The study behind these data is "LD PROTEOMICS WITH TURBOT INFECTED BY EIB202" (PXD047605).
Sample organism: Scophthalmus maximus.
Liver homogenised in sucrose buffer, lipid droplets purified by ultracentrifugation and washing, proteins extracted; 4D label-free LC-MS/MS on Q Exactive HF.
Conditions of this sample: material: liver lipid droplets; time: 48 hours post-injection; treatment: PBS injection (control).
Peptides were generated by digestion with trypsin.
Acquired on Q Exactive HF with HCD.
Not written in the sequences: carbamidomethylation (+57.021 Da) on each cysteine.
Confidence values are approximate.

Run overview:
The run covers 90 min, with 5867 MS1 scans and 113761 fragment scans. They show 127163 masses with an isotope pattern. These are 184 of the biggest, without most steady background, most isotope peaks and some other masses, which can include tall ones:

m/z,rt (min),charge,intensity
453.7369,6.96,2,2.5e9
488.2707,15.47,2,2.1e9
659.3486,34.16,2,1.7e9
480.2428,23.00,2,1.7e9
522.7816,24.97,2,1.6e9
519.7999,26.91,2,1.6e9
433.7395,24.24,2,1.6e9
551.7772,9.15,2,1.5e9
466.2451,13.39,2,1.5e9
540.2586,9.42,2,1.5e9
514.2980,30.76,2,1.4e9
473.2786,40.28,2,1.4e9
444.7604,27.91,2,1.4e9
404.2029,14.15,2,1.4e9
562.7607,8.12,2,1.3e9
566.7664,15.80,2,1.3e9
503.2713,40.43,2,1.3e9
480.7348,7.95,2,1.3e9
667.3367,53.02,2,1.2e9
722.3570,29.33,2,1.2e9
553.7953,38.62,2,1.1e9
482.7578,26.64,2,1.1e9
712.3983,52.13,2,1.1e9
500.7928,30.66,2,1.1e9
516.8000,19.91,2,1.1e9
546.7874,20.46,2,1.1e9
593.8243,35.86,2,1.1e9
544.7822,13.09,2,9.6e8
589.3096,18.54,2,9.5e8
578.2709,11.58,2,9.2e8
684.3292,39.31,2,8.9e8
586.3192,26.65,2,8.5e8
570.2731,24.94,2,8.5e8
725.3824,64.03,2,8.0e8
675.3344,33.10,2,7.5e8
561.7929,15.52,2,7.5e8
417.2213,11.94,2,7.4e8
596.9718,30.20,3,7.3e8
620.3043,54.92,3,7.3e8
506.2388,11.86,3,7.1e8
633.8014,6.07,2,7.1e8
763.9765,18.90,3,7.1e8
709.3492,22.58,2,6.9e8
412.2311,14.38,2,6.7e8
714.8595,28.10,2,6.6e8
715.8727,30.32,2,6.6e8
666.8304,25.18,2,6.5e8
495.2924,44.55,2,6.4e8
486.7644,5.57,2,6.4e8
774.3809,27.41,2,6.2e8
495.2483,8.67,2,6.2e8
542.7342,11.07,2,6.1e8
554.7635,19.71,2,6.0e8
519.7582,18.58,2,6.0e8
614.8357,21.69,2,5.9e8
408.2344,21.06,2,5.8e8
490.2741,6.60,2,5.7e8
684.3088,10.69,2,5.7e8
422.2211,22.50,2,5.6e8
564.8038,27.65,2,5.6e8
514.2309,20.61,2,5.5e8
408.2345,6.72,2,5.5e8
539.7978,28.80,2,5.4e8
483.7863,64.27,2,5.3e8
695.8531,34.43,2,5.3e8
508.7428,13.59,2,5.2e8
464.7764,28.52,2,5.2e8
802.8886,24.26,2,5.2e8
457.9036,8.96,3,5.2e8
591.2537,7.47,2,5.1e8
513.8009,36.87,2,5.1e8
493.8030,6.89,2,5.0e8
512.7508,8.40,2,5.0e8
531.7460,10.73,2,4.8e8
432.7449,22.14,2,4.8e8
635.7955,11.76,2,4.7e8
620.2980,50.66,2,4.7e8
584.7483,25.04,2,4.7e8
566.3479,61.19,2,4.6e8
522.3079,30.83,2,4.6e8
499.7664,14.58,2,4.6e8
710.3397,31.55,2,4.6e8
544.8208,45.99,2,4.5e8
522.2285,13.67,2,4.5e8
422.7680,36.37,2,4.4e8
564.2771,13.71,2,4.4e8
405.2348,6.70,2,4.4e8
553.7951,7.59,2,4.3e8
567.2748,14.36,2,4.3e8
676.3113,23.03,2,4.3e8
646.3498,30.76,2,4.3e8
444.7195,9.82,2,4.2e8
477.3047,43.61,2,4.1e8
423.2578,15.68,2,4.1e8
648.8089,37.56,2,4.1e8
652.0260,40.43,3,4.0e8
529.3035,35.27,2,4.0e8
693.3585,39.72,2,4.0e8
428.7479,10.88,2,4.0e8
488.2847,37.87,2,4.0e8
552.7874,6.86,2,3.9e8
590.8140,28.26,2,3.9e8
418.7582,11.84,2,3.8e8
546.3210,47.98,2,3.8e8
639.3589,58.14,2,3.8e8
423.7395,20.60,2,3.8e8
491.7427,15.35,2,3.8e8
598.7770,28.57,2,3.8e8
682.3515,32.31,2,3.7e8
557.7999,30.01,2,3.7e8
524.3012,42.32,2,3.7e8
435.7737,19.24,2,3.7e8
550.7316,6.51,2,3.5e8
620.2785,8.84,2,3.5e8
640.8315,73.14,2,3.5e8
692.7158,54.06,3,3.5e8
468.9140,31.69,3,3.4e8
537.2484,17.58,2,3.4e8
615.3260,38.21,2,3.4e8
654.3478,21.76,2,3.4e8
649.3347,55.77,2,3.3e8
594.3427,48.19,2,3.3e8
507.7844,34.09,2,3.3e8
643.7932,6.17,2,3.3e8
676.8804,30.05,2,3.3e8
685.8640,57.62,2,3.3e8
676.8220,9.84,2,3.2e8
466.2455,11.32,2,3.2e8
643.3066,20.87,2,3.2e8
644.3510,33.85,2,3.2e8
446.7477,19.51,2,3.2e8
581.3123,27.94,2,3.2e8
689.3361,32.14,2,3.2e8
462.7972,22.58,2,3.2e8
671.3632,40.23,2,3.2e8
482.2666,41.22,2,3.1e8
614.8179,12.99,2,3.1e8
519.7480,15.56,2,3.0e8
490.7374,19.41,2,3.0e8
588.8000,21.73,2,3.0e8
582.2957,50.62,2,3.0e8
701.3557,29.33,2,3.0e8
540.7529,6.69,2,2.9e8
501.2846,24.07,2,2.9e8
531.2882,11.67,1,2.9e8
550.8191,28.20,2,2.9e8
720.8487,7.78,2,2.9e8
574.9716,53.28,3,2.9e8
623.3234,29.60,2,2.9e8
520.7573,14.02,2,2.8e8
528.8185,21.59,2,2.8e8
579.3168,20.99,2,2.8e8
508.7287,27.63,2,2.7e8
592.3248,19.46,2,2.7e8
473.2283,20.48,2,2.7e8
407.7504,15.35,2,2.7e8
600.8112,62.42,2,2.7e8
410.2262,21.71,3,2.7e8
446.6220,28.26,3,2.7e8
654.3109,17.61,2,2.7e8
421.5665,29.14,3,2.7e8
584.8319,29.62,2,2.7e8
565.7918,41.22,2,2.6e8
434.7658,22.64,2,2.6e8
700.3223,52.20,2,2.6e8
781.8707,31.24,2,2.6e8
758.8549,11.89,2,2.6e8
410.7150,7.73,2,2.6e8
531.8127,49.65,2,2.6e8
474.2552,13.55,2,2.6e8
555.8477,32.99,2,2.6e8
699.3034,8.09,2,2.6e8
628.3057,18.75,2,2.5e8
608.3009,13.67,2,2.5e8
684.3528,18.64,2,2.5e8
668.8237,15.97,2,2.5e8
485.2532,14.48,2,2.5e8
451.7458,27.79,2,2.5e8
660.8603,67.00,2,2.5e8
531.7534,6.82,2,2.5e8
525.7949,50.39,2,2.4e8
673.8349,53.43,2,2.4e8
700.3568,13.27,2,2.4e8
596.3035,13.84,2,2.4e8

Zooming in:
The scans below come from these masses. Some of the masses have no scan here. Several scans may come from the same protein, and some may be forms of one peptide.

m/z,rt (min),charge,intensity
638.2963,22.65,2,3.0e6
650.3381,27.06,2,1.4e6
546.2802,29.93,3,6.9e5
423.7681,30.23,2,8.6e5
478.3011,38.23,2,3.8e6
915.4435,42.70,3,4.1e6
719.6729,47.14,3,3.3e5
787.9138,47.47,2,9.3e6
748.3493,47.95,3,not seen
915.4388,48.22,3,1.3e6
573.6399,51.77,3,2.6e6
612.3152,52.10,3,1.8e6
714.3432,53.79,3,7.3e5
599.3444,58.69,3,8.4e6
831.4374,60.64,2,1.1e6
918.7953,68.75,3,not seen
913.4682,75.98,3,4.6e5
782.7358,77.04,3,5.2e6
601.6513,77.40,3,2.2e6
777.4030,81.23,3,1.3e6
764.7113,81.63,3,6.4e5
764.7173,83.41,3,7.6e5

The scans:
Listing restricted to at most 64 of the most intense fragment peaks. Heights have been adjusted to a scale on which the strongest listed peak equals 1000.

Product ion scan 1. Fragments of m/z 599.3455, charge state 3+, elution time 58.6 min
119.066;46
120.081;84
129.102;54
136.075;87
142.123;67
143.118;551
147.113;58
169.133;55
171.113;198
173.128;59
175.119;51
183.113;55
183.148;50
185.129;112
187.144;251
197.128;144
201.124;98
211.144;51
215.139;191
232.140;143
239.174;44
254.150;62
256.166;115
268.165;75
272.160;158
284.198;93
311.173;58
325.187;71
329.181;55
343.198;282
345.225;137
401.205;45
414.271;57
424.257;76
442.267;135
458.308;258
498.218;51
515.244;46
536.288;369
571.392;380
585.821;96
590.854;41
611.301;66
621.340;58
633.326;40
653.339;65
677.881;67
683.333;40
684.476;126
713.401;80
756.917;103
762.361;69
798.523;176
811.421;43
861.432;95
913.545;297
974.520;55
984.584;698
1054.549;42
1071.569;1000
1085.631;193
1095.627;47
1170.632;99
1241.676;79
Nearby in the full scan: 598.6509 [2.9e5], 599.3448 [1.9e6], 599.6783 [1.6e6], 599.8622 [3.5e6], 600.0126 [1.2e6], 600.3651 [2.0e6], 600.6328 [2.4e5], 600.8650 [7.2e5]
Annotated peaks:
- y1 +K, 147.11
- y5, 633.33
- y6 +E, 762.36
- y7 +V, 861.43
- y8 +L, 974.52
- y9 +P, 1071.57
- y9++, 536.29
- y10 +V, 1170.63
- y10++, 585.82
- y11 +A, 1241.68
- y11++, 621.34
- y12++ +L, 677.88
- y13++ +A, 713.40
- y14++ +S, 756.92
- b2 +GI, 171.11
- b3 +I, 284.20
- b5 +SA, 442.27
- y1-H2O, 129.10
- y9-NH3, 1054.55
- b5-H2O, 424.26
- a2, 143.12
- a5, 414.27
- internal ISA-H2O, 254.15
- internal ALA, 256.17
- internal AVP, 268.17
- internal ISA, 272.16
- internal SALA, 343.20
Candidates, best first:
- GIISALAVPLVEEDKNK (confident)
Protein: Apolipoprotein Bb, tandem duplicate 1 (apobb.1, A0A8D3B725)
Probably mixed in: LTADNLLLLGR, charge 2, m/z 599.86; its peaks: y1 175.12, b2 215.14, y2 232.14, y3 345.23, b4 401.21, y4 458.31, b5 515.24, y5 571.39, y6 684.48, y7 798.52, y8 913.55, y9 984.58, y10 1085.63

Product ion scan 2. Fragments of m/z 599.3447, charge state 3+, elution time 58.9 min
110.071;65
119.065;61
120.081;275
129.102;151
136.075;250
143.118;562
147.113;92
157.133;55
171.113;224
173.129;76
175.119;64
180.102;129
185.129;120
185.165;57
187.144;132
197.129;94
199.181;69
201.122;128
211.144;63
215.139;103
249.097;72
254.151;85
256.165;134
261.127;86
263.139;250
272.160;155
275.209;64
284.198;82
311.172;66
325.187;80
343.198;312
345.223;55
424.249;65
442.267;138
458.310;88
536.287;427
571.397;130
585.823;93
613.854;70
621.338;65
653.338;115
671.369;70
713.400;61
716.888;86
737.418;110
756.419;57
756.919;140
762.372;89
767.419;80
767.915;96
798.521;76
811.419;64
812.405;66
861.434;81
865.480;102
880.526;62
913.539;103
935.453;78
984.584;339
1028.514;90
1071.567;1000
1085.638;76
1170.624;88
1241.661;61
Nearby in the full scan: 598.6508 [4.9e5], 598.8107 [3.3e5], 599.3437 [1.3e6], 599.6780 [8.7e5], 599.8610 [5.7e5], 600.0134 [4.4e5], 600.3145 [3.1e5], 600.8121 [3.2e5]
The same precursor as scan 1 and at about the same time. The peaks in common include that scan's y9, y9++, y10, y10++, y11, y11++, y13++ and y14++.
Annotated peaks:
- y1 +K, 147.11
- y6, 762.37
- y7 +V, 861.43
- y9 +PL, 1071.57
- y9++, 536.29
- y10 +V, 1170.62
- y10++, 585.82
- y11 +A, 1241.66
- y11++, 621.34
- y13++ +AL, 713.40
- y14++ +S, 756.92
- b2 +GI, 171.11
- b3 +I, 284.20
- b5 +SA, 442.27
- y1-H2O, 129.10
- b5-H2O, 424.25
- a2, 143.12
- internal ISA-H2O, 254.15
- internal ALA, 256.17
- internal ISA, 272.16
- internal SALA, 343.20
Candidates, best first:
- GIISALAVPLVEEDKNK (confident)
Protein: Apolipoprotein Bb, tandem duplicate 1 (apobb.1, A0A8D3B725)
Probably mixed in: LTADNLLLLGR, charge 2, m/z 599.86; its peaks: y1 175.12, b2 215.14, y3 345.22, y4 458.31, y7 798.52, y9 984.58, y10 1085.64

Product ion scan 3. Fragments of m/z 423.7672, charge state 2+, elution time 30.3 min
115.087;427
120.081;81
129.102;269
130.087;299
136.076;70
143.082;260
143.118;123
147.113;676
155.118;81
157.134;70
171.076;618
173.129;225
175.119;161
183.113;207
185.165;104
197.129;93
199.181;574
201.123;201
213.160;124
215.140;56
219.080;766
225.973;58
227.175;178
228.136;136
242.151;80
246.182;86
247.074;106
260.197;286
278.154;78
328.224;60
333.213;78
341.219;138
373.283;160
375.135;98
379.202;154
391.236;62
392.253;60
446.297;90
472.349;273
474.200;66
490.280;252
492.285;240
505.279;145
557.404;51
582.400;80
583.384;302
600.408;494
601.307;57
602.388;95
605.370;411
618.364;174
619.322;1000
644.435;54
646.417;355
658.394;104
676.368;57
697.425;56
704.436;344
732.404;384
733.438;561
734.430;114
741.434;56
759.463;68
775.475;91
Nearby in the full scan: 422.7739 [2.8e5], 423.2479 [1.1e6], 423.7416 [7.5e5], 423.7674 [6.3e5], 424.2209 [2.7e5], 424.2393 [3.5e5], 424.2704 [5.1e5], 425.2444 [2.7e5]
Annotated peaks:
- y1 +K, 147.11
- y2 +V, 246.18
- y3 +S, 333.21
- y4 +L, 446.30
- y6 +SL, 646.42
- y7 +S, 733.44
- b2 +LS, 201.12
- y1-H2O, 129.10
- y1-NH3, 130.09
- y4-NH3++, 215.14
- b2-H2O, 183.11
- a2, 173.13
Candidates, best first:
- LSSLLSVK (confident)
Protein: a variant or close relative of Apolipoprotein Bb, tandem duplicate 1 (apobb.1, A0A8D3B725)
Probably mixed in: DMQVLIK, charge 2, m/z 423.74; its peaks: b2 247.07, y2 260.20, y3 373.28, b3 375.14, y4 472.35, b4 474.20, y5 600.41

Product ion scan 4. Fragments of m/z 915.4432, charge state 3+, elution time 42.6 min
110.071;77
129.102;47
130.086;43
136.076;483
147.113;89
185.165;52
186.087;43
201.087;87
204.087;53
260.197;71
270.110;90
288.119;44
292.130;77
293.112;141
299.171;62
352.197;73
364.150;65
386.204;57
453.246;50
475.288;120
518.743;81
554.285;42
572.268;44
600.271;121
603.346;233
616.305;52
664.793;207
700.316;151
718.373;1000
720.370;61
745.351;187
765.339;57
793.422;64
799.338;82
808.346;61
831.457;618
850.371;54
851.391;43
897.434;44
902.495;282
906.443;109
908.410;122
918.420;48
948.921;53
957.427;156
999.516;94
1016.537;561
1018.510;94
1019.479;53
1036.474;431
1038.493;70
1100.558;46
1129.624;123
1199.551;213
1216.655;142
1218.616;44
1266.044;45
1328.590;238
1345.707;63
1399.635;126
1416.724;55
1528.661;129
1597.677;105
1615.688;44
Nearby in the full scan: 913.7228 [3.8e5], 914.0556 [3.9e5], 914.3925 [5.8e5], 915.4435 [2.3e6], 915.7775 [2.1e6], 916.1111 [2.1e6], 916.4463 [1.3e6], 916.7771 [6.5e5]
Annotated peaks:
- y1 +K, 147.11
- y2 +L, 260.20
- y4 +SQ, 475.29
- y6 +GA, 603.35
- y7 +N[Deamidated], 718.37
- y8 +I, 831.46
- y9 +A, 902.50
- y10 +N, 1016.54
- y11 +L, 1129.62
- y12 +S, 1216.66
- y13 +E, 1345.71
- y14 +A, 1416.72
- b3 +TLH, 352.20
- b4 +T, 453.25
- b5 +Y, 616.31
- b6 +E, 745.35
- b7 +Y, 908.41
- b8 +Q, 1036.47
- b8++, 518.74
- b9++ +Y, 600.27
- b10 +E, 1328.59
- b10++, 664.79
- b11++ +A, 700.32
- b12 +E, 1528.66
- b13 +S, 1615.69
- b13++, 808.35
- b16++ +LNA, 957.43
- y1-H2O, 129.10
- y1-NH3, 130.09
- y10-NH3, 999.52
- b13-H2O, 1597.68
- b13-H2O++, 799.34
- b16-NH3++, 948.92
- internal NA, 186.09
- internal EA, 201.09
- internal AES-H2O, 270.11
- internal AES, 288.12
- internal YQ, 292.13
- internal YE, 293.11
- internal LNA, 299.17
- internal YEA, 364.15
- internal SLNA, 386.20
- Imm-H, 110.07
- Imm-Y, 136.08
Candidates, best first:
- TLHTYEYQYEAESLNAIN[Deamidated]GASQLK (confident)
Protein: Apolipoprotein Bb, tandem duplicate 1 (apobb.1, A0A8D3B725)

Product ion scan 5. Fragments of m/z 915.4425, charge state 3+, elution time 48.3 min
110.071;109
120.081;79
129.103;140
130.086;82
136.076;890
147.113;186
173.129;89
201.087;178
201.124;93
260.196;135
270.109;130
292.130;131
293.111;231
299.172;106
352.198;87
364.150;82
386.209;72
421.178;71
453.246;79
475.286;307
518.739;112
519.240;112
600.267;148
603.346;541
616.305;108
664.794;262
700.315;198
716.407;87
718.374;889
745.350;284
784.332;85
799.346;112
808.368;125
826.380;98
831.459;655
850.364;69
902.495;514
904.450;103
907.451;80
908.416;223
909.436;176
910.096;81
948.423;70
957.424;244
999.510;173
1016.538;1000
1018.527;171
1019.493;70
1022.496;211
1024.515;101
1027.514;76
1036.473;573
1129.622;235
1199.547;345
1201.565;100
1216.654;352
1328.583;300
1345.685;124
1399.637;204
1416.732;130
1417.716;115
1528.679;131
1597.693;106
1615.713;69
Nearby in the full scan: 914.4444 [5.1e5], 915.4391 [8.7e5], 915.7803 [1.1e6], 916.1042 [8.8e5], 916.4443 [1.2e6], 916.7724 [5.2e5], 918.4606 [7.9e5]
The same precursor as scan 4, but 6 min later. Shared peaks include scan 4's y7, y8, y9, y10, y11, y12, y13 and y14.
Annotated peaks:
- y1 +K, 147.11
- y2 +L, 260.20
- y4 +SQ, 475.29
- y6 +GA, 603.35
- y7 +N[Deamidated], 718.37
- y8 +I, 831.46
- y9 +A, 902.50
- y10 +N, 1016.54
- y11 +L, 1129.62
- y12 +S, 1216.65
- y13 +E, 1345.69
- y14 +A, 1416.73
- b3 +TLH, 352.20
- b4 +T, 453.25
- b5 +Y, 616.31
- b6 +E, 745.35
- b7 +Y, 908.42
- b8 +Q, 1036.47
- b8++, 518.74
- b9 +Y, 1199.55
- b9++, 600.27
- b10 +E, 1328.58
- b10++, 664.79
- b11++ +A, 700.32
- b12 +E, 1528.68
- b16++, 957.42
- y1-H2O, 129.10
- y1-NH3, 130.09
- y10-NH3, 999.51
- b13-H2O, 1597.69
- b13-H2O++, 799.35
- b16-H2O++, 948.42
- precursor-H2O+++, 909.44
- internal SL-CO, 173.13
- internal EA, 201.09
- internal SL, 201.12
- internal YQ, 292.13
- internal YE, 293.11
- internal LNA, 299.17
- internal YEA, 364.15
- Imm-H, 110.07
- Imm-Y, 136.08
- b8++ iso1, 519.24
Candidates, best first:
- TLHTYEYQYEAESLNAIN[Deamidated]GASQLK (confident)
Protein: Apolipoprotein Bb, tandem duplicate 1 (apobb.1, A0A8D3B725)

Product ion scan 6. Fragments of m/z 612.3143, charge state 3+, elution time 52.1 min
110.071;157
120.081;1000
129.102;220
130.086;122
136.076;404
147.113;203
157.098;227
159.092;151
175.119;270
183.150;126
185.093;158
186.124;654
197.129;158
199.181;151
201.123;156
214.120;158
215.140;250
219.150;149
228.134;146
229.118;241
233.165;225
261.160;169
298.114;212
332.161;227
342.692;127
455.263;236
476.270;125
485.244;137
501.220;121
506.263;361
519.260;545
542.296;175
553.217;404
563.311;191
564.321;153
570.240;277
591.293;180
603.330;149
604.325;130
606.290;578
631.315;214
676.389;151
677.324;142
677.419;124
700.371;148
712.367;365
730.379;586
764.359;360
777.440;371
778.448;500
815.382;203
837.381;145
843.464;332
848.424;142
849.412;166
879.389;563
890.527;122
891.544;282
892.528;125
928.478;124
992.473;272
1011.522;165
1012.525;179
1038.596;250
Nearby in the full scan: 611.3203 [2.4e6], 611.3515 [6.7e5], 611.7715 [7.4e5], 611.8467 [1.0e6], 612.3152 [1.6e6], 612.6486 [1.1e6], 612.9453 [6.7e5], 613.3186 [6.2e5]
Annotated peaks:
- y1 +K, 147.11
- y4 +PM[Oxidation]Q, 519.26
- y5 +S, 606.29
- y6 +A, 677.32
- y7 +S, 764.36
- y8 +D, 879.39
- y9 +L, 992.47
- b5, 631.32
- b6 +V, 730.38
- b7 +L, 843.46
- y1-H2O, 129.10
- y1-NH3, 130.09
- y4-CH4SO, 455.26
- y5-CH4SO, 542.30
- y9-CH4SO, 928.48
- b4-H2O, 485.24
- b6-H2O, 712.37
- a2, 215.14
Candidates, best first:
- EILM[Oxidation]QVLLDSASPM[Oxidation]QK (confident)
Protein: Apolipoprotein Bb, tandem duplicate 1 (apobb.1, A0A8D3B725)

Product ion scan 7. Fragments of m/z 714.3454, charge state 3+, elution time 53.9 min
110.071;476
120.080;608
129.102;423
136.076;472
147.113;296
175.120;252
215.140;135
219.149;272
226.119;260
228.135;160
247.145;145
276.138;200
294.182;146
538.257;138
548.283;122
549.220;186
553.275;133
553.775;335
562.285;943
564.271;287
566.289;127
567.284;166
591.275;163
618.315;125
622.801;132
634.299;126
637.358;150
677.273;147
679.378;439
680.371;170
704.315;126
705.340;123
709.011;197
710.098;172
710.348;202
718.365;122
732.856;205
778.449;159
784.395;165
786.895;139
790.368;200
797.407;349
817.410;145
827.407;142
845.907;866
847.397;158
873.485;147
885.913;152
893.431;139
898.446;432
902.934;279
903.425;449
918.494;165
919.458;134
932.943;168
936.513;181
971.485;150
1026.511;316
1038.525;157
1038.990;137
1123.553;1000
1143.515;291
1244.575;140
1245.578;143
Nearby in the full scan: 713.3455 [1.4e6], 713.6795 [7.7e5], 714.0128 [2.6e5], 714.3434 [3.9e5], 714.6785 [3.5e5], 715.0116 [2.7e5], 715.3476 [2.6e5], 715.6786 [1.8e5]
Annotated peaks:
- y1 +R, 175.12
- y5, 637.36
- y6 +C, 797.41
- y7 +T, 898.45
- y8 +Q, 1026.51
- y9 +P, 1123.55
- y9++, 562.29
- b5, 549.22
- b6 +Q, 677.27
- b7 +I, 790.37
- y9-H2O++, 553.28
- y9-NH3++, 553.78
- Imm-Y, 136.08
Candidates, best first:
- ASCMVQIEVPQTCSYIVR (confident)
Protein: Apolipoprotein Bb, tandem duplicate 1 (apobb.1, A0A8D3B725)

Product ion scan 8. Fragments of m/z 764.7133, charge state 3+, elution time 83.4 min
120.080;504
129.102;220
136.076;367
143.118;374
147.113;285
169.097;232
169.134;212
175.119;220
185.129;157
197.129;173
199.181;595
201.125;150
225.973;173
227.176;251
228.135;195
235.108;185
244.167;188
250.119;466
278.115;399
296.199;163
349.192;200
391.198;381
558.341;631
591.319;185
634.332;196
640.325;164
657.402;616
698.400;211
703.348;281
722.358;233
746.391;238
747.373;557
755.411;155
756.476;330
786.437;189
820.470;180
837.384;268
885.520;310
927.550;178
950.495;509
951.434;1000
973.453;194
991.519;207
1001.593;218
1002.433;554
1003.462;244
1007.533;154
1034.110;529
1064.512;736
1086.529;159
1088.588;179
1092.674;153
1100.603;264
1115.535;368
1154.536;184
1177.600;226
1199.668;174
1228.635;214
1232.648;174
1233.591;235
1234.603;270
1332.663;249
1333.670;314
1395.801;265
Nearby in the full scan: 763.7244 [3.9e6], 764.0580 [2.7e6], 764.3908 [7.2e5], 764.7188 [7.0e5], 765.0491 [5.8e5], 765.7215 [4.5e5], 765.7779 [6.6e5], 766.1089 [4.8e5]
Annotated peaks:
- y1 +K, 147.11
- y3 +MA, 349.19
- y5 +LE, 591.32
- y6 +M, 722.36
- y7 +D, 837.38
- y8 +N, 951.43
- y9 +I, 1064.51
- y10 +L, 1177.60
- b2 +AL, 185.13
- b7, 703.35
- b11, 1115.54
- b12 +L, 1228.64
- y1-H2O, 129.10
- y2-NH3, 201.13
Candidates, best first:
- ALGLM[Oxidation]SNPSDLLINDMLEMAK (confident)
Protein: Apolipoprotein Bb, tandem duplicate 1 (apobb.1, A0A8D3B725)

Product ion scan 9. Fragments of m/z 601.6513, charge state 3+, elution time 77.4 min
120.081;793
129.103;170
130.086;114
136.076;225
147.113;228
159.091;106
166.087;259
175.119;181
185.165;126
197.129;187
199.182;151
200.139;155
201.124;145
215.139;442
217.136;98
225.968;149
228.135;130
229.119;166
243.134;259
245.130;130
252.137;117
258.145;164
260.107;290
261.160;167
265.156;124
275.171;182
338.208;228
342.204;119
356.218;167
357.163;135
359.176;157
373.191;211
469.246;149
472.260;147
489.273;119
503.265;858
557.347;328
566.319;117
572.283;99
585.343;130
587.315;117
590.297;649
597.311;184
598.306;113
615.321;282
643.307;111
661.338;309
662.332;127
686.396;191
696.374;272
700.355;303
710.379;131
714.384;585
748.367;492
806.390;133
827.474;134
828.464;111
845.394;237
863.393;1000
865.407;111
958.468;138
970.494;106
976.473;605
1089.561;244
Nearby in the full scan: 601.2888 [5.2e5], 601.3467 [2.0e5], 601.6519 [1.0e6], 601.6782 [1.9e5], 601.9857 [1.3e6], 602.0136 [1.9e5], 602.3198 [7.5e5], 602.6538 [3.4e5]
Annotated peaks:
- y1 +K, 147.11
- y2 +Q, 275.17
- y4 +PM, 503.27
- y4++, 252.14
- y5 +S, 590.30
- y6 +A, 661.34
- y7 +S, 748.37
- y8 +D, 863.39
- y9 +L, 976.47
- y10 +L, 1089.56
- b2 +EI, 243.13
- b3 +L, 356.22
- b5 +MQ, 615.32
- b6 +V, 714.38
- b7 +L, 827.47
- y1-H2O, 129.10
- y1-NH3, 130.09
- y2-NH3, 258.15
- y5-H2O, 572.28
- y9-H2O, 958.47
- b3-H2O, 338.21
- b4-H2O, 469.25
- b5-H2O, 597.31
- b6-H2O, 696.37
- a2, 215.14
- a6, 686.40
- internal QV-CO, 200.14
- internal LD-CO, 201.12
- internal LM-CO, 217.14
- internal QV, 228.14
- internal LD, 229.12
- internal LM, 245.13
- internal MQ, 260.11
- internal LLD, 342.20
- internal PMQ, 357.16
- internal MQV, 359.18
- internal LMQ, 373.19
- internal LMQV, 472.26
Candidates, best first:
- EILMQVLLDSASPMQK (confident)
Protein: Apolipoprotein Bb, tandem duplicate 1 (apobb.1, A0A8D3B725)

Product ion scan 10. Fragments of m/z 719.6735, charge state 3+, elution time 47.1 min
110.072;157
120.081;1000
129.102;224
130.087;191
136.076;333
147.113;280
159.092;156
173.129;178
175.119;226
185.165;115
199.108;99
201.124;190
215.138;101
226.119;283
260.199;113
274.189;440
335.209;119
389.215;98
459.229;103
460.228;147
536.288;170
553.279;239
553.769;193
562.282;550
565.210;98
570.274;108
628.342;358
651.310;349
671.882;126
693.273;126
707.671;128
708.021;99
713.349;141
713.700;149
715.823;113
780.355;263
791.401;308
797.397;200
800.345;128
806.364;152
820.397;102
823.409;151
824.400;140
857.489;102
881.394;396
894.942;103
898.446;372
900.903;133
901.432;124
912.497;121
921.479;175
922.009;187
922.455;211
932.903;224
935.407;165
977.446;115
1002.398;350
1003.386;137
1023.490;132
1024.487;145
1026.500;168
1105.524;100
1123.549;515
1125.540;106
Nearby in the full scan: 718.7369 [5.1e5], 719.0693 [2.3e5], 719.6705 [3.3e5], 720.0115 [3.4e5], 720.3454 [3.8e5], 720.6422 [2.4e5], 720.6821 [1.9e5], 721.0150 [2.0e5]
Compared with scan 7, this peptide measures about 15.98 Da heavier. The peaks in common include scan 7's y1, y6, y7, y8, y9 and y9++. Moved by the same mass: scan 7's b5 to 565.21, b6 to 693.27, b7 to 806.36.
Annotated peaks:
- y1 +R, 175.12
- y2 +V, 274.19
- y6, 797.40
- y7 +T, 898.45
- y8 +Q, 1026.50
- y9 +P, 1123.55
- y9++, 562.28
- b5, 565.21
- b6 +Q, 693.27
- b7 +I, 806.36
- b8 +E, 935.41
- y9-H2O, 1105.52
- y9-H2O++, 553.28
- y9-NH3++, 553.77
- Imm-Y, 136.08
Candidates, best first:
- ASCM[Oxidation]VQIEVPQTCSYIVR (confident)
Protein: Apolipoprotein Bb, tandem duplicate 1 (apobb.1, A0A8D3B725)
Probably mixed in: TPEELDDSDFETEDFDVR, charge 3, m/z 720.31; its peaks: b2 199.11, y3 389.22, b5 570.27, y5 651.31, y6 780.36, b9 1002.40

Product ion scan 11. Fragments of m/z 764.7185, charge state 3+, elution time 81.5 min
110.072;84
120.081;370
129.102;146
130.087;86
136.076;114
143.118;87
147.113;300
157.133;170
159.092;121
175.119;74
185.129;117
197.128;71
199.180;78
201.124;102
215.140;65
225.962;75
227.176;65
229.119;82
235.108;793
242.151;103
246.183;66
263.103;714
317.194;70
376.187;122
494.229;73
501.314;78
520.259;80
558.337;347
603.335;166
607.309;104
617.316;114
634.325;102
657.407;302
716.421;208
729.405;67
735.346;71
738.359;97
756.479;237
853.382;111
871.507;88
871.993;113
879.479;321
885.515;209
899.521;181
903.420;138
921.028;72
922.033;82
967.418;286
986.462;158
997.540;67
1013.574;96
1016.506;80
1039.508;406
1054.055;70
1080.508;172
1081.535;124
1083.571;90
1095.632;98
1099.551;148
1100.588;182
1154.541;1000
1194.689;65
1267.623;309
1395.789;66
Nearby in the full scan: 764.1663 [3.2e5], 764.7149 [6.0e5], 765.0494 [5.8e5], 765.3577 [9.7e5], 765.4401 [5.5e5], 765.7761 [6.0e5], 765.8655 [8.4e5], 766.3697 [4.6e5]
Annotated peaks:
- y1 +K, 147.11
- y4 +EM[Oxidation]A, 494.23
- y5 +L, 607.31
- y6 +M, 738.36
- y7 +D, 853.38
- y8 +N, 967.42
- y9 +I, 1080.51
- b2 +AL, 185.13
- b3 +G, 242.15
- b10, 986.46
- b11 +L, 1099.55
- y1-H2O, 129.10
- y1-NH3, 130.09
- y2-NH3, 201.12
- y8-CH4SO, 903.42
- y9-CH4SO, 1016.51
- b11-H2O, 1081.54
- a2, 157.13
Candidates, best first:
- ALGLMSNPSDLLINDMLEM[Oxidation]AK (confident)
Protein: Apolipoprotein Bb, tandem duplicate 1 (apobb.1, A0A8D3B725)

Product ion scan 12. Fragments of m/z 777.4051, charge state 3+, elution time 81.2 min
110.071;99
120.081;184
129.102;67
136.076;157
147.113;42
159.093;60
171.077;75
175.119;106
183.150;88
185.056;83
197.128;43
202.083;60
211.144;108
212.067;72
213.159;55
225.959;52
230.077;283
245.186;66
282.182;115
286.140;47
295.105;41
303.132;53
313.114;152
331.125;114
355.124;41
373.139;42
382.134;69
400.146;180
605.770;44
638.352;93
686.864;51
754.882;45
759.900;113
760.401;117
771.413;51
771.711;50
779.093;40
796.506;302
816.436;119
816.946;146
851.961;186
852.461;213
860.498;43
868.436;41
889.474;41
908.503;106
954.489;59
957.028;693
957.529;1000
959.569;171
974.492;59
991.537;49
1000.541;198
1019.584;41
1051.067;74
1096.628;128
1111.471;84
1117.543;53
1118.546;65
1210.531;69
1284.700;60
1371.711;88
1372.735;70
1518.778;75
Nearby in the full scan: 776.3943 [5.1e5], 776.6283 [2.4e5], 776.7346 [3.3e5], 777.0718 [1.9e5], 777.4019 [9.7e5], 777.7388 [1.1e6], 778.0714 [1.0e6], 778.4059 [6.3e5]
Annotated peaks:
- y1 +R, 175.12
- y7, 796.51
- y8 +Y, 959.57
- y9 +H, 1096.63
- y11 +GM, 1284.70
- y12 +S, 1371.71
- y13 +F, 1518.78
- y13++, 759.90
- y14++ +L, 816.44
- y15++ +A, 851.96
- y16++ +L, 908.50
- y17++ +P, 957.03
- y18++ +S, 1000.54
- y19++ +T, 1051.07
- b2 +DN, 230.08
- b3 +T, 331.13
- y18-H2O++, 991.54
- b2-H2O, 212.07
- b3-H2O, 313.11
- b4-H2O, 400.15
- a2, 202.08
- a3, 303.13
- internal PL-CO, 183.15
- internal PL, 211.14
- internal LV, 213.16
- internal PLA, 282.18
- internal TSP, 286.14
- Imm-H, 110.07
- Imm-F, 120.08
- Imm-Y, 136.08
- y13++ iso1, 760.40
- y15++ iso1, 852.46
- y17++ iso1, 957.53
Candidates, best first:
- DNTSPLALFSGMHYPLAQLVR (confident)
Protein: Apolipoprotein Bb, tandem duplicate 1 (apobb.1, A0A8D3B725)

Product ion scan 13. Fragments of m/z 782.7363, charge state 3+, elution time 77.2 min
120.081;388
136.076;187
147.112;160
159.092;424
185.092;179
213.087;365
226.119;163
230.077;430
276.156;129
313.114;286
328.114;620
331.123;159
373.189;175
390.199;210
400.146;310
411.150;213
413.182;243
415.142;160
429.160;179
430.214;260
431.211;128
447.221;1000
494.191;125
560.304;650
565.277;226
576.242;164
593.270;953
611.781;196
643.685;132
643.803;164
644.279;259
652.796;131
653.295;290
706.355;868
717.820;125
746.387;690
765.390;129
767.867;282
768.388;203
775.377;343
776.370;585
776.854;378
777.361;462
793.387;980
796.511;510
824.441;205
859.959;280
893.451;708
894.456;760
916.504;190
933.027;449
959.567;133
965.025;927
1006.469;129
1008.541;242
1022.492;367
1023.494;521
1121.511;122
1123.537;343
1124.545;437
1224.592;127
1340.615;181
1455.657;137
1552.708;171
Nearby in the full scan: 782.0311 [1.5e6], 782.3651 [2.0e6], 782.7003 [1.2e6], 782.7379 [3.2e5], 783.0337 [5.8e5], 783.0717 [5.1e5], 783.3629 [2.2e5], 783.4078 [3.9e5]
Relative to scan 12, the neutral mass is about 15.99 Da heavier. Recurring here: that scan's b2, b3, y7 and y8. Moved by the same mass, divided by the ion's charge: that scan's y14++ to 824.44, y15++ to 859.96, y16++ to 916.50, y17++ to 965.03, y18++ to 1008.54.
Annotated peaks:
- y7, 796.51
- y8 +Y, 959.57
- y14++, 824.44
- y15++ +A, 859.96
- y16++ +L, 916.50
- y17++ +P, 965.03
- y18++ +S, 1008.54
- b2 +DN, 230.08
- b3 +T, 331.12
- y17-CH4SO++, 933.03
- b3-H2O, 313.11
- b4-H2O, 400.15
- Imm-F, 120.08
- Imm-Y, 136.08
Candidates, best first:
- DNTSPLALFSGM[Oxidation]HYPLAQLVR (probable)
Protein: Apolipoprotein Bb, tandem duplicate 1 (apobb.1, A0A8D3B725)

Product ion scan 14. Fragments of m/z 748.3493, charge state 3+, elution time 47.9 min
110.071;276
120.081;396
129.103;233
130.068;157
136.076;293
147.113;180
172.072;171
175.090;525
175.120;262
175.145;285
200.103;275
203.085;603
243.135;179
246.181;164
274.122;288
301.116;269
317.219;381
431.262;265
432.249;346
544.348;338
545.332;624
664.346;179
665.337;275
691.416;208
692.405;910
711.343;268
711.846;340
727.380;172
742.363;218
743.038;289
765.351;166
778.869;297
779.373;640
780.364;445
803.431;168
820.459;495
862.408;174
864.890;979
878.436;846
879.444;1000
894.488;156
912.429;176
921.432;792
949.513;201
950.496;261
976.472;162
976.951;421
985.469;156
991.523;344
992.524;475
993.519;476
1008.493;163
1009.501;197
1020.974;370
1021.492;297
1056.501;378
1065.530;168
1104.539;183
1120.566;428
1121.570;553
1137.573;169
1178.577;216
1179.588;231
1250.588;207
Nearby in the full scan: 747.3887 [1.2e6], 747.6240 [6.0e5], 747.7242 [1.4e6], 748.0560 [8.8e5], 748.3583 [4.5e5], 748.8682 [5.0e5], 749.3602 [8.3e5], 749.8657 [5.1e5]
Annotated peaks:
- y1 +R, 175.12
- y7, 894.49
- y13++, 778.87
- y15++ +GD, 864.89
- y16++ +L, 921.43
- y17++ +Q, 985.47
- y18++ +A, 1020.97
- y19++ +A, 1056.50
- b2 +MA, 203.09
- b3 +A, 274.12
- y16-H2O++, 912.43
- y17-NH3++, 976.95
- a2, 175.09
- Imm-F, 120.08
Candidates, best first:
- MAAQLGDCSGDKDNTFMLLR (probable)
Protein: Apolipoprotein Bb, tandem duplicate 1 (apobb.1, A0A8D3B725)

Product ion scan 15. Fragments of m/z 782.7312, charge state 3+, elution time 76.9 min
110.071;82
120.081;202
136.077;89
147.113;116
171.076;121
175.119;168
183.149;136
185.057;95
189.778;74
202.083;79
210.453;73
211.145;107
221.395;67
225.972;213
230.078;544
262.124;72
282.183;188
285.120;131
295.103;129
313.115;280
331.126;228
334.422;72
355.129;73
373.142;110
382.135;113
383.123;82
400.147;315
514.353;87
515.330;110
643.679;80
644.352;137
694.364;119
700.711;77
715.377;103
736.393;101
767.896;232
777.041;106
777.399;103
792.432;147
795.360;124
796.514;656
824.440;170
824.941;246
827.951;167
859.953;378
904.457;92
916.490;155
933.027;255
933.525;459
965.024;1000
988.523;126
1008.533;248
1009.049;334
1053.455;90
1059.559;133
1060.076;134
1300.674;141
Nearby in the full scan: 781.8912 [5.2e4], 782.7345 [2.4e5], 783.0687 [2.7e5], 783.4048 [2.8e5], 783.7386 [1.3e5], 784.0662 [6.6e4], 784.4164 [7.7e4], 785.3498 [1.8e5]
Same precursor as scan 13 and at about the same time. The peaks in common include that scan's b2, b3, y7, y14++, y15++, y16++, y17++ and y18++.
Annotated peaks:
- y1 +R, 175.12
- y4 +QLV, 515.33
- y7 +PLA, 796.51
- y11, 1300.67
- y12++ +S, 694.36
- y13++ +F, 767.90
- y14++ +L, 824.44
- y15++ +A, 859.95
- y16++ +L, 916.49
- y17++ +P, 965.02
- y18++ +S, 1008.53
- b2 +DN, 230.08
- b3 +T, 331.13
- y17-CH4SO++, 933.03
- b3-H2O, 313.12
- b4-H2O, 400.15
- a2, 202.08
- internal PL-CO, 183.15
- internal PL, 211.15
- internal PLA, 282.18
- Imm-H, 110.07
- Imm-F, 120.08
- Imm-Y, 136.08
- y14++ iso1, 824.94
- y17-CH4SO++ iso1, 933.53
Candidates, best first:
- DNTSPLALFSGM[Oxidation]HYPLAQLVR (probable)
Protein: Apolipoprotein Bb, tandem duplicate 1 (apobb.1, A0A8D3B725)

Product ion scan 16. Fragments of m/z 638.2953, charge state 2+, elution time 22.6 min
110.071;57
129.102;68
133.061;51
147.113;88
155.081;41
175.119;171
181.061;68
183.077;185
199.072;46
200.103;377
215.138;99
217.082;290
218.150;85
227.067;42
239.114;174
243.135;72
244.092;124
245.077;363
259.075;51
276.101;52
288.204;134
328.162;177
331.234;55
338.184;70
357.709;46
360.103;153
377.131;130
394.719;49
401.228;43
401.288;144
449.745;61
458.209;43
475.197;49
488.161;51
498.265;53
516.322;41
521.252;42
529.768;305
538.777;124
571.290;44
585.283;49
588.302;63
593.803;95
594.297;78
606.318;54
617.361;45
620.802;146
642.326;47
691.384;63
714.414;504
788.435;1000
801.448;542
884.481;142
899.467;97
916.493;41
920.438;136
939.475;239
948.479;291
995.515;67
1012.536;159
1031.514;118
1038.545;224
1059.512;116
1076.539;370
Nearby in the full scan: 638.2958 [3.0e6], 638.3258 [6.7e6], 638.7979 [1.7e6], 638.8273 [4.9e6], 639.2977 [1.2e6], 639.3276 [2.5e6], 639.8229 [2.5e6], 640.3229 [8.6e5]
Annotated peaks:
- y1 +K, 147.11
- y2 +A, 218.15
- y3 +L, 331.23
- y6 +SCL, 691.38
- y7 +P, 788.44
- y7++, 394.72
- y8 +Q, 916.49
- y9 +D, 1031.51
- b2 +DE, 245.08
- b3 +D, 360.10
- b4 +Q, 488.16
- y1-H2O, 129.10
- y8-NH3, 899.47
- y8-H2O++, 449.75
- b2-H2O, 227.07
- a2, 217.08
- internal PSCL, 458.21
- internal PSCLL, 571.29
- internal PSCLLA, 642.33
Candidates, best first:
- DEDQPSCLLAK (confident)
Protein: Apolipoprotein Bb, tandem duplicate 1 (apobb.1, A0A8D3B725)

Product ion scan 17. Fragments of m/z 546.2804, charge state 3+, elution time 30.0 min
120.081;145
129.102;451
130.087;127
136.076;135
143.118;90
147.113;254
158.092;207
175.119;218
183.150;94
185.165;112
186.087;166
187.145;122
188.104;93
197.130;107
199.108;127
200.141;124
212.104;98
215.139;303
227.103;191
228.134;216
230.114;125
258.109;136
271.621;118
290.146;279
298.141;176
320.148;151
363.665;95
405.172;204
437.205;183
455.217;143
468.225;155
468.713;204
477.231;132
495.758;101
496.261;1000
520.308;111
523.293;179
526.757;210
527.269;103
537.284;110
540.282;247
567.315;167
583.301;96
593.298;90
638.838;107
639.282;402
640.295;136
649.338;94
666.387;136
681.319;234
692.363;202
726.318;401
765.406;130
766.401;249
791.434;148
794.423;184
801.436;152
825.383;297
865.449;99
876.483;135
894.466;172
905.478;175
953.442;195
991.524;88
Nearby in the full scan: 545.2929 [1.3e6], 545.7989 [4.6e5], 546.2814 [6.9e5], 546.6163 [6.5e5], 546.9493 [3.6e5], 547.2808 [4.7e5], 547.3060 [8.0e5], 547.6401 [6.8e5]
Annotated peaks:
- y1 +R, 175.12
- y2 +D, 290.15
- y3 +N[Deamidated], 405.17
- y4++ +H, 271.62
- y5 +P, 639.28
- y5++, 320.15
- y6 +S, 726.32
- y6++, 363.67
- y7 +V, 825.38
- y8 +Q, 953.44
- y8++, 477.23
- y9++ +V, 526.76
- y10++ +L, 583.30
- b2 +QE, 258.11
- y1-NH3, 158.09
- y8-H2O++, 468.23
- y8-NH3++, 468.71
- b4-NH3, 455.22
- b5-H2O, 567.32
- b6-H2O, 666.39
- a2, 230.11
- precursor-H2O+++, 540.28
Candidates, best first:
- QELTLVQVSPHN[Deamidated]DR (confident)
Protein: Apolipoprotein Bb, tandem duplicate 1 (apobb.1, A0A8D3B725)

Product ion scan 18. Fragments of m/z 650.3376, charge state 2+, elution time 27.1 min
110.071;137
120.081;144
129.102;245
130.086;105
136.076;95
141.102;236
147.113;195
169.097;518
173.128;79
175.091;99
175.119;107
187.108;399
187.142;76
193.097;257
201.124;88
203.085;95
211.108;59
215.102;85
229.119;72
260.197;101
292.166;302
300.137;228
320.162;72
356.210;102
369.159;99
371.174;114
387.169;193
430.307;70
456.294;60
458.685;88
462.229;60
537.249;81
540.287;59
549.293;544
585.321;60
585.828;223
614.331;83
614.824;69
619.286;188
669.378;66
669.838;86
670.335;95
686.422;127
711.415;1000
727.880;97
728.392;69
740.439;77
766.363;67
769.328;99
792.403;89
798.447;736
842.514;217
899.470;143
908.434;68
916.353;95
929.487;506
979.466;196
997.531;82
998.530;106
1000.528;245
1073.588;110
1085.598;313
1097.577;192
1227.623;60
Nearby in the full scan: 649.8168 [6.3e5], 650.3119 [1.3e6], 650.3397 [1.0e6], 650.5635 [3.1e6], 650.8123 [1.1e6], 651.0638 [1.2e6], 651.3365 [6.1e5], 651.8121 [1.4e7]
Annotated peaks:
- y1 +R, 175.12
- y4 +PAL, 456.29
- y7 +PAS, 711.42
- y7++, 356.21
- y8 +S, 798.45
- y9 +M, 929.49
- y10 +A, 1000.53
- y11 +P, 1097.58
- y11++, 549.29
- b2 +MA, 203.09
- b3 +P, 300.14
- b4 +A, 371.17
- y11-H2O++, 540.29
- a2, 175.09
- internal PAMS, 387.17
Candidates, best first:
- MAPAMSPASPALR (probable)
Protein: Apolipoprotein Bb, tandem duplicate 1 (apobb.1, A0A8D3B725)

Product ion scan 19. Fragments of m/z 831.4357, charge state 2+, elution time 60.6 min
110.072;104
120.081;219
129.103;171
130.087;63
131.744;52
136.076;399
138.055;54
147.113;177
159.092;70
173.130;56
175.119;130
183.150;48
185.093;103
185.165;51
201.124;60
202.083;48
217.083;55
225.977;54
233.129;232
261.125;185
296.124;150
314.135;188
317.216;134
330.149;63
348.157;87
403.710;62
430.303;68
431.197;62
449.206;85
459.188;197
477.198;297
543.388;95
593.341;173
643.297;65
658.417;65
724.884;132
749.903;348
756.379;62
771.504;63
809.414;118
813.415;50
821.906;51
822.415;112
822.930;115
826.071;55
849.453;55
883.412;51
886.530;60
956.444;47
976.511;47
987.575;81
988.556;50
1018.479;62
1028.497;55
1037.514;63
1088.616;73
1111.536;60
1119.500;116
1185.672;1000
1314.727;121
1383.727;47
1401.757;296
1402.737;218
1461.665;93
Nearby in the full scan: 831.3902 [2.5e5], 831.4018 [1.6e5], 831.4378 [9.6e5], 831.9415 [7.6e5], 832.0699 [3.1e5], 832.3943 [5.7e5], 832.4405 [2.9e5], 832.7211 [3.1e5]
Annotated peaks:
- y1 +K, 147.11
- y3 +GL, 317.22
- y4 +L, 430.30
- y5 +I, 543.39
- y6 +D, 658.42
- y7 +I, 771.50
- y8 +D, 886.53
- y9 +T, 987.58
- y10 +T, 1088.62
- y11 +P, 1185.67
- y11++, 593.34
- y12 +E, 1314.73
- y13 +S, 1401.76
- y14++ +P, 749.90
- b2 +YP, 261.13
- b3 +S, 348.16
- b4 +E, 477.20
- b10, 1119.50
- y1-H2O, 129.10
- y1-NH3, 130.09
- y13-H2O, 1383.73
- b3-H2O, 330.15
- b4-H2O, 459.19
- a2, 233.13
- a4, 449.21
- precursor-NH3++, 822.93
- internal PS, 185.09
- internal SE, 217.08
- internal PSE-H2O, 296.12
- internal PSE, 314.14
- internal PTTDID, 643.30
- Imm-Y, 136.08
Candidates, best first:
- YPSEPTTDIDILGLK (confident)
Protein: a variant or close relative of Apolipoprotein Bb, tandem duplicate 1 (apobb.1, A0A8D3B725)

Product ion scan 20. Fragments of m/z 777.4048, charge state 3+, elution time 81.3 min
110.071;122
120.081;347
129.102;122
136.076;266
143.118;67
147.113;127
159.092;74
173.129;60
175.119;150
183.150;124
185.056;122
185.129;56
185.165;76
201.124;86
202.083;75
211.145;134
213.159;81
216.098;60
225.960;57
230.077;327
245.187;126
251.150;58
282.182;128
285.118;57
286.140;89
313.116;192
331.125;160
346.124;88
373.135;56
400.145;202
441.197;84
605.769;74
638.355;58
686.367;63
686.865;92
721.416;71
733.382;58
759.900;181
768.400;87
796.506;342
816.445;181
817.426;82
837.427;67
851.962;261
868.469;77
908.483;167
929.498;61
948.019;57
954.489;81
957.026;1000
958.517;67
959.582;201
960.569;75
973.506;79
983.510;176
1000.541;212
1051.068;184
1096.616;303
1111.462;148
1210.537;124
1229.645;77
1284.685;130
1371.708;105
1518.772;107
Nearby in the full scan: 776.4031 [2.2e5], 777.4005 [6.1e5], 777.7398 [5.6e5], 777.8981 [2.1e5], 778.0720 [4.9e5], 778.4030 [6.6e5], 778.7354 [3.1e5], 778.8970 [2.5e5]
Same precursor as scan 12 and at about the same time. Recurring here: that scan's y13, y13++, y14++, y15++, y16++, y17++, y18++ and y19++.
Annotated peaks:
- y1 +R, 175.12
- y7, 796.51
- y8 +Y, 959.58
- y9 +H, 1096.62
- y11 +GM, 1284.69
- y12 +S, 1371.71
- y12++, 686.37
- y13 +F, 1518.77
- y13++, 759.90
- y14++ +L, 816.45
- y15++ +A, 851.96
- y16++ +L, 908.48
- y17++ +P, 957.03
- y18++ +S, 1000.54
- y19++ +T, 1051.07
- b2 +DN, 230.08
- b3 +T, 331.13
- y17-H2O++, 948.02
- b3-H2O, 313.12
- b4-H2O, 400.15
- a2, 202.08
- internal PL-CO, 183.15
- internal LA, 185.13
- internal LV-CO, 185.17
- internal PL, 211.15
- internal LV, 213.16
- internal NT, 216.10
- internal PLA, 282.18
- internal TSP, 286.14
- Imm-H, 110.07
- Imm-F, 120.08
- Imm-Y, 136.08
- y12++ iso1, 686.87
Candidates, best first:
- DNTSPLALFSGMHYPLAQLVR (confident)
Protein: Apolipoprotein Bb, tandem duplicate 1 (apobb.1, A0A8D3B725)

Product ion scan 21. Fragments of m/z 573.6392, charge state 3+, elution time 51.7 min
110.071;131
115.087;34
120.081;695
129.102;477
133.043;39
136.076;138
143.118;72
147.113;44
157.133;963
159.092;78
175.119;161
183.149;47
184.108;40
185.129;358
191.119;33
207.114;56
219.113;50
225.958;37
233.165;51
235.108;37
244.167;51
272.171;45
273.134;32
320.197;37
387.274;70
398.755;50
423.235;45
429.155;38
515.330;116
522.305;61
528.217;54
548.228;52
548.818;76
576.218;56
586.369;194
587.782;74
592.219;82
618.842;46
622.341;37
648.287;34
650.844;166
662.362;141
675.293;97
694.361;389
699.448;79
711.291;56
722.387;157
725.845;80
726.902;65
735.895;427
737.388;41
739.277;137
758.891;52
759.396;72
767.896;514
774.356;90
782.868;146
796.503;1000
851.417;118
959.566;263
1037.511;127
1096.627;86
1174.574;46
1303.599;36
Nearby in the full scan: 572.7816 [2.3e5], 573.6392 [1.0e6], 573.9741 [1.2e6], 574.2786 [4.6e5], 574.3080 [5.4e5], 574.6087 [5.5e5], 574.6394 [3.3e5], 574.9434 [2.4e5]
Compared with scan 15, the neutral mass is about 627.28 Da lighter. Shared peaks include scan 15's y1, y4, y7, y12++ and y13++.
Annotated peaks:
- y1 +R, 175.12
- y3 +LV, 387.27
- y4 +Q, 515.33
- y5 +A, 586.37
- y6 +L, 699.45
- y7 +P, 796.50
- y7++, 398.76
- y8 +Y, 959.57
- y9 +H, 1096.63
- y9++, 548.82
- y10++ +M[Oxidation], 622.34
- y11++ +G, 650.84
- y12++ +S, 694.36
- y13++ +F, 767.90
- b2 +AL, 185.13
- y11-CH4SO++, 618.84
- y12-CH4SO++, 662.36
- y13-CH4SO++, 735.90
- y13-H2O++, 758.89
- a2, 157.13
- internal FS-CO, 207.11
- internal FS, 235.11
- internal SGM[Oxidation]H, 429.16
- Imm-H, 110.07
- Imm-F, 120.08
- Imm-Y, 136.08
- y13-H2O++ iso1, 759.40
Candidates, best first:
- ALFSGM[Oxidation]HYPLAQLVR (confident)
Protein: Apolipoprotein Bb, tandem duplicate 1 (apobb.1, A0A8D3B725)

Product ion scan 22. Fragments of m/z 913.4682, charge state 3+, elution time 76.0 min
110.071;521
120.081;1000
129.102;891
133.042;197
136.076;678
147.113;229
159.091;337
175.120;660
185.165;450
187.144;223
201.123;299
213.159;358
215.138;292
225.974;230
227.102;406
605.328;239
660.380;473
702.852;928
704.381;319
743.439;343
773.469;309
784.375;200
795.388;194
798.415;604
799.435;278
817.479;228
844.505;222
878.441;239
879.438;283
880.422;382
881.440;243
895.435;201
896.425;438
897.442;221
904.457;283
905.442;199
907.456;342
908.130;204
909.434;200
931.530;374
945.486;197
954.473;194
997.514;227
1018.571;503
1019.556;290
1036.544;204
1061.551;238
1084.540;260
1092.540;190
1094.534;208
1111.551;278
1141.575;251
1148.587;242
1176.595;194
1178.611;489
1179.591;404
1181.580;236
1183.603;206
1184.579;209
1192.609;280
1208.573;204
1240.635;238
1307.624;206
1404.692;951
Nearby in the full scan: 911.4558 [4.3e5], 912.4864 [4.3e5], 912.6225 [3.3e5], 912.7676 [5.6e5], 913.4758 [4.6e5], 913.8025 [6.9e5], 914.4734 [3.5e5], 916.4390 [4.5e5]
Annotated peaks:
- y1 +R, 175.12
- y5, 660.38
- y6 +I, 773.47
- y7 +A, 844.51
- y8 +S, 931.53
- y9 +S, 1018.57
- y10 +C, 1178.61
- y11 +E, 1307.62
- y12 +P, 1404.69
- y12++, 702.85
- b2 +VL, 213.16
- b5 +TYQ, 605.33
- b7 +VL, 817.48
- b10 +AQC, 1176.60
- a2, 185.17
- precursor-H2O+++, 907.46
- Imm-C(cam), 133.04
- Imm-Y, 136.08
Candidates, best first:
- VLTYQVLAQCGTPECSSAIMQILR (probable)
Protein: Apolipoprotein Bb, tandem duplicate 1 (apobb.1, A0A8D3B725)

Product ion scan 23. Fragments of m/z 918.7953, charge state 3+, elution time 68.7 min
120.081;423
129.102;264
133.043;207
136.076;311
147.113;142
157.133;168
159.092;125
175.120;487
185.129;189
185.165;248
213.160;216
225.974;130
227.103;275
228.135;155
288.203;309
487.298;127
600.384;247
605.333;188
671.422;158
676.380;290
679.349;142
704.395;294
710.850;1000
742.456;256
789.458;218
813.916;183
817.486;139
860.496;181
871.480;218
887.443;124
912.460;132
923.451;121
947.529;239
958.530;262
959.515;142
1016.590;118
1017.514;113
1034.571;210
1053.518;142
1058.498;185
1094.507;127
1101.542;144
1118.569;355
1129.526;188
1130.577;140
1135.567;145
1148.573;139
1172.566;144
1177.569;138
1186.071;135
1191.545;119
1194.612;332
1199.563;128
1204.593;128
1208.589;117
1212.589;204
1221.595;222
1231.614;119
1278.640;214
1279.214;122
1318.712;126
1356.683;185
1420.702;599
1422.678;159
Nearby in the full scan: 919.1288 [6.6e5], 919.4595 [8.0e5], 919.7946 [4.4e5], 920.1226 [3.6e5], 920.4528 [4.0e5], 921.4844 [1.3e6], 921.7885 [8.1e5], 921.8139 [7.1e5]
Compared with scan 22, this peptide measures about 15.98 Da heavier. Recurring here: that scan's b2, b5, b7 and y1. Moved by the same mass: that scan's y6 to 789.46, y7 to 860.50, y8 to 947.53, y9 to 1034.57, y10 to 1194.61.
Annotated peaks:
- y1 +R, 175.12
- y2 +L, 288.20
- y5 +M[Oxidation]QI, 676.38
- y6 +I, 789.46
- y7 +A, 860.50
- y8 +S, 947.53
- y9 +S, 1034.57
- y10 +C, 1194.61
- y12 +PE, 1420.70
- y12++, 710.85
- b2 +VL, 213.16
- b5 +TYQ, 605.33
- b6 +V, 704.40
- b7 +L, 817.49
- b9 +AQ, 1016.59
- y10-NH3, 1177.57
- y21-NH3++, 1212.59
- b8-NH3, 871.48
- a2, 185.17
- internal PE, 227.10
- internal QV, 228.14
- Imm-C(cam), 133.04
- Imm-Y, 136.08
Candidates, best first:
- VLTYQVLAQCGTPECSSAIM[Oxidation]QILR (confident)
Protein: Apolipoprotein Bb, tandem duplicate 1 (apobb.1, A0A8D3B725)
Probably mixed in: LADDVDLEQVANETHGHVGADLAALCSEAALQAIR, charge 4, m/z 918.95; its peaks: b2 185.13, y4 487.30, y5 600.38, y6 671.42, y7 742.46, y9 958.53, y10 1118.57

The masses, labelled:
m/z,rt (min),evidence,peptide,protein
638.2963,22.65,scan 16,DEDQPSCLLAK,apobb.1
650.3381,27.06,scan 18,MAPAMSPASPALR,apobb.1
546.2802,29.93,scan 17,QELTLVQVSPHN[Deamidated]DR,apobb.1
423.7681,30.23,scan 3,LSSLLSVK,a variant or close relative of apobb.1
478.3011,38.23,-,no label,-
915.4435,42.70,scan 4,TLHTYEYQYEAESLNAIN[Deamidated]GASQLK,apobb.1
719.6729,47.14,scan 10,ASCM[Oxidation]VQIEVPQTCSYIVR,apobb.1
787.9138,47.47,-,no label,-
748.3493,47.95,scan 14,MAAQLGDCSGDKDNTFMLLR,apobb.1
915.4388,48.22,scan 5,TLHTYEYQYEAESLNAIN[Deamidated]GASQLK,apobb.1
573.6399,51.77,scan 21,ALFSGM[Oxidation]HYPLAQLVR,apobb.1
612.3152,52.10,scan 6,EILM[Oxidation]QVLLDSASPM[Oxidation]QK,apobb.1
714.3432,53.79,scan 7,ASCMVQIEVPQTCSYIVR,apobb.1
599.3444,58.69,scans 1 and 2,GIISALAVPLVEEDKNK,apobb.1
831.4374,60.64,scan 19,YPSEPTTDIDILGLK,a variant or close relative of apobb.1
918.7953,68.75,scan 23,VLTYQVLAQCGTPECSSAIM[Oxidation]QILR,apobb.1
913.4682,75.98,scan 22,VLTYQVLAQCGTPECSSAIMQILR,apobb.1
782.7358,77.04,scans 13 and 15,DNTSPLALFSGM[Oxidation]HYPLAQLVR,apobb.1
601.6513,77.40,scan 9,EILMQVLLDSASPMQK,apobb.1
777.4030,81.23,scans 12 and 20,DNTSPLALFSGMHYPLAQLVR,apobb.1
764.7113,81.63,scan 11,ALGLMSNPSDLLINDMLEM[Oxidation]AK,apobb.1
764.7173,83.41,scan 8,ALGLM[Oxidation]SNPSDLLINDMLEMAK,apobb.1

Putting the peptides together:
- Scans 1, 2, 3, 4, 5, 6, 7, 8, 9, 10, 11, 12, 13, 14, 15, 16, 17, 18, 19, 20, 21, 22 and 23: 14 peptides of Apolipoprotein Bb, tandem duplicate 1 (apobb.1, A0A8D3B725) or of its close relatives.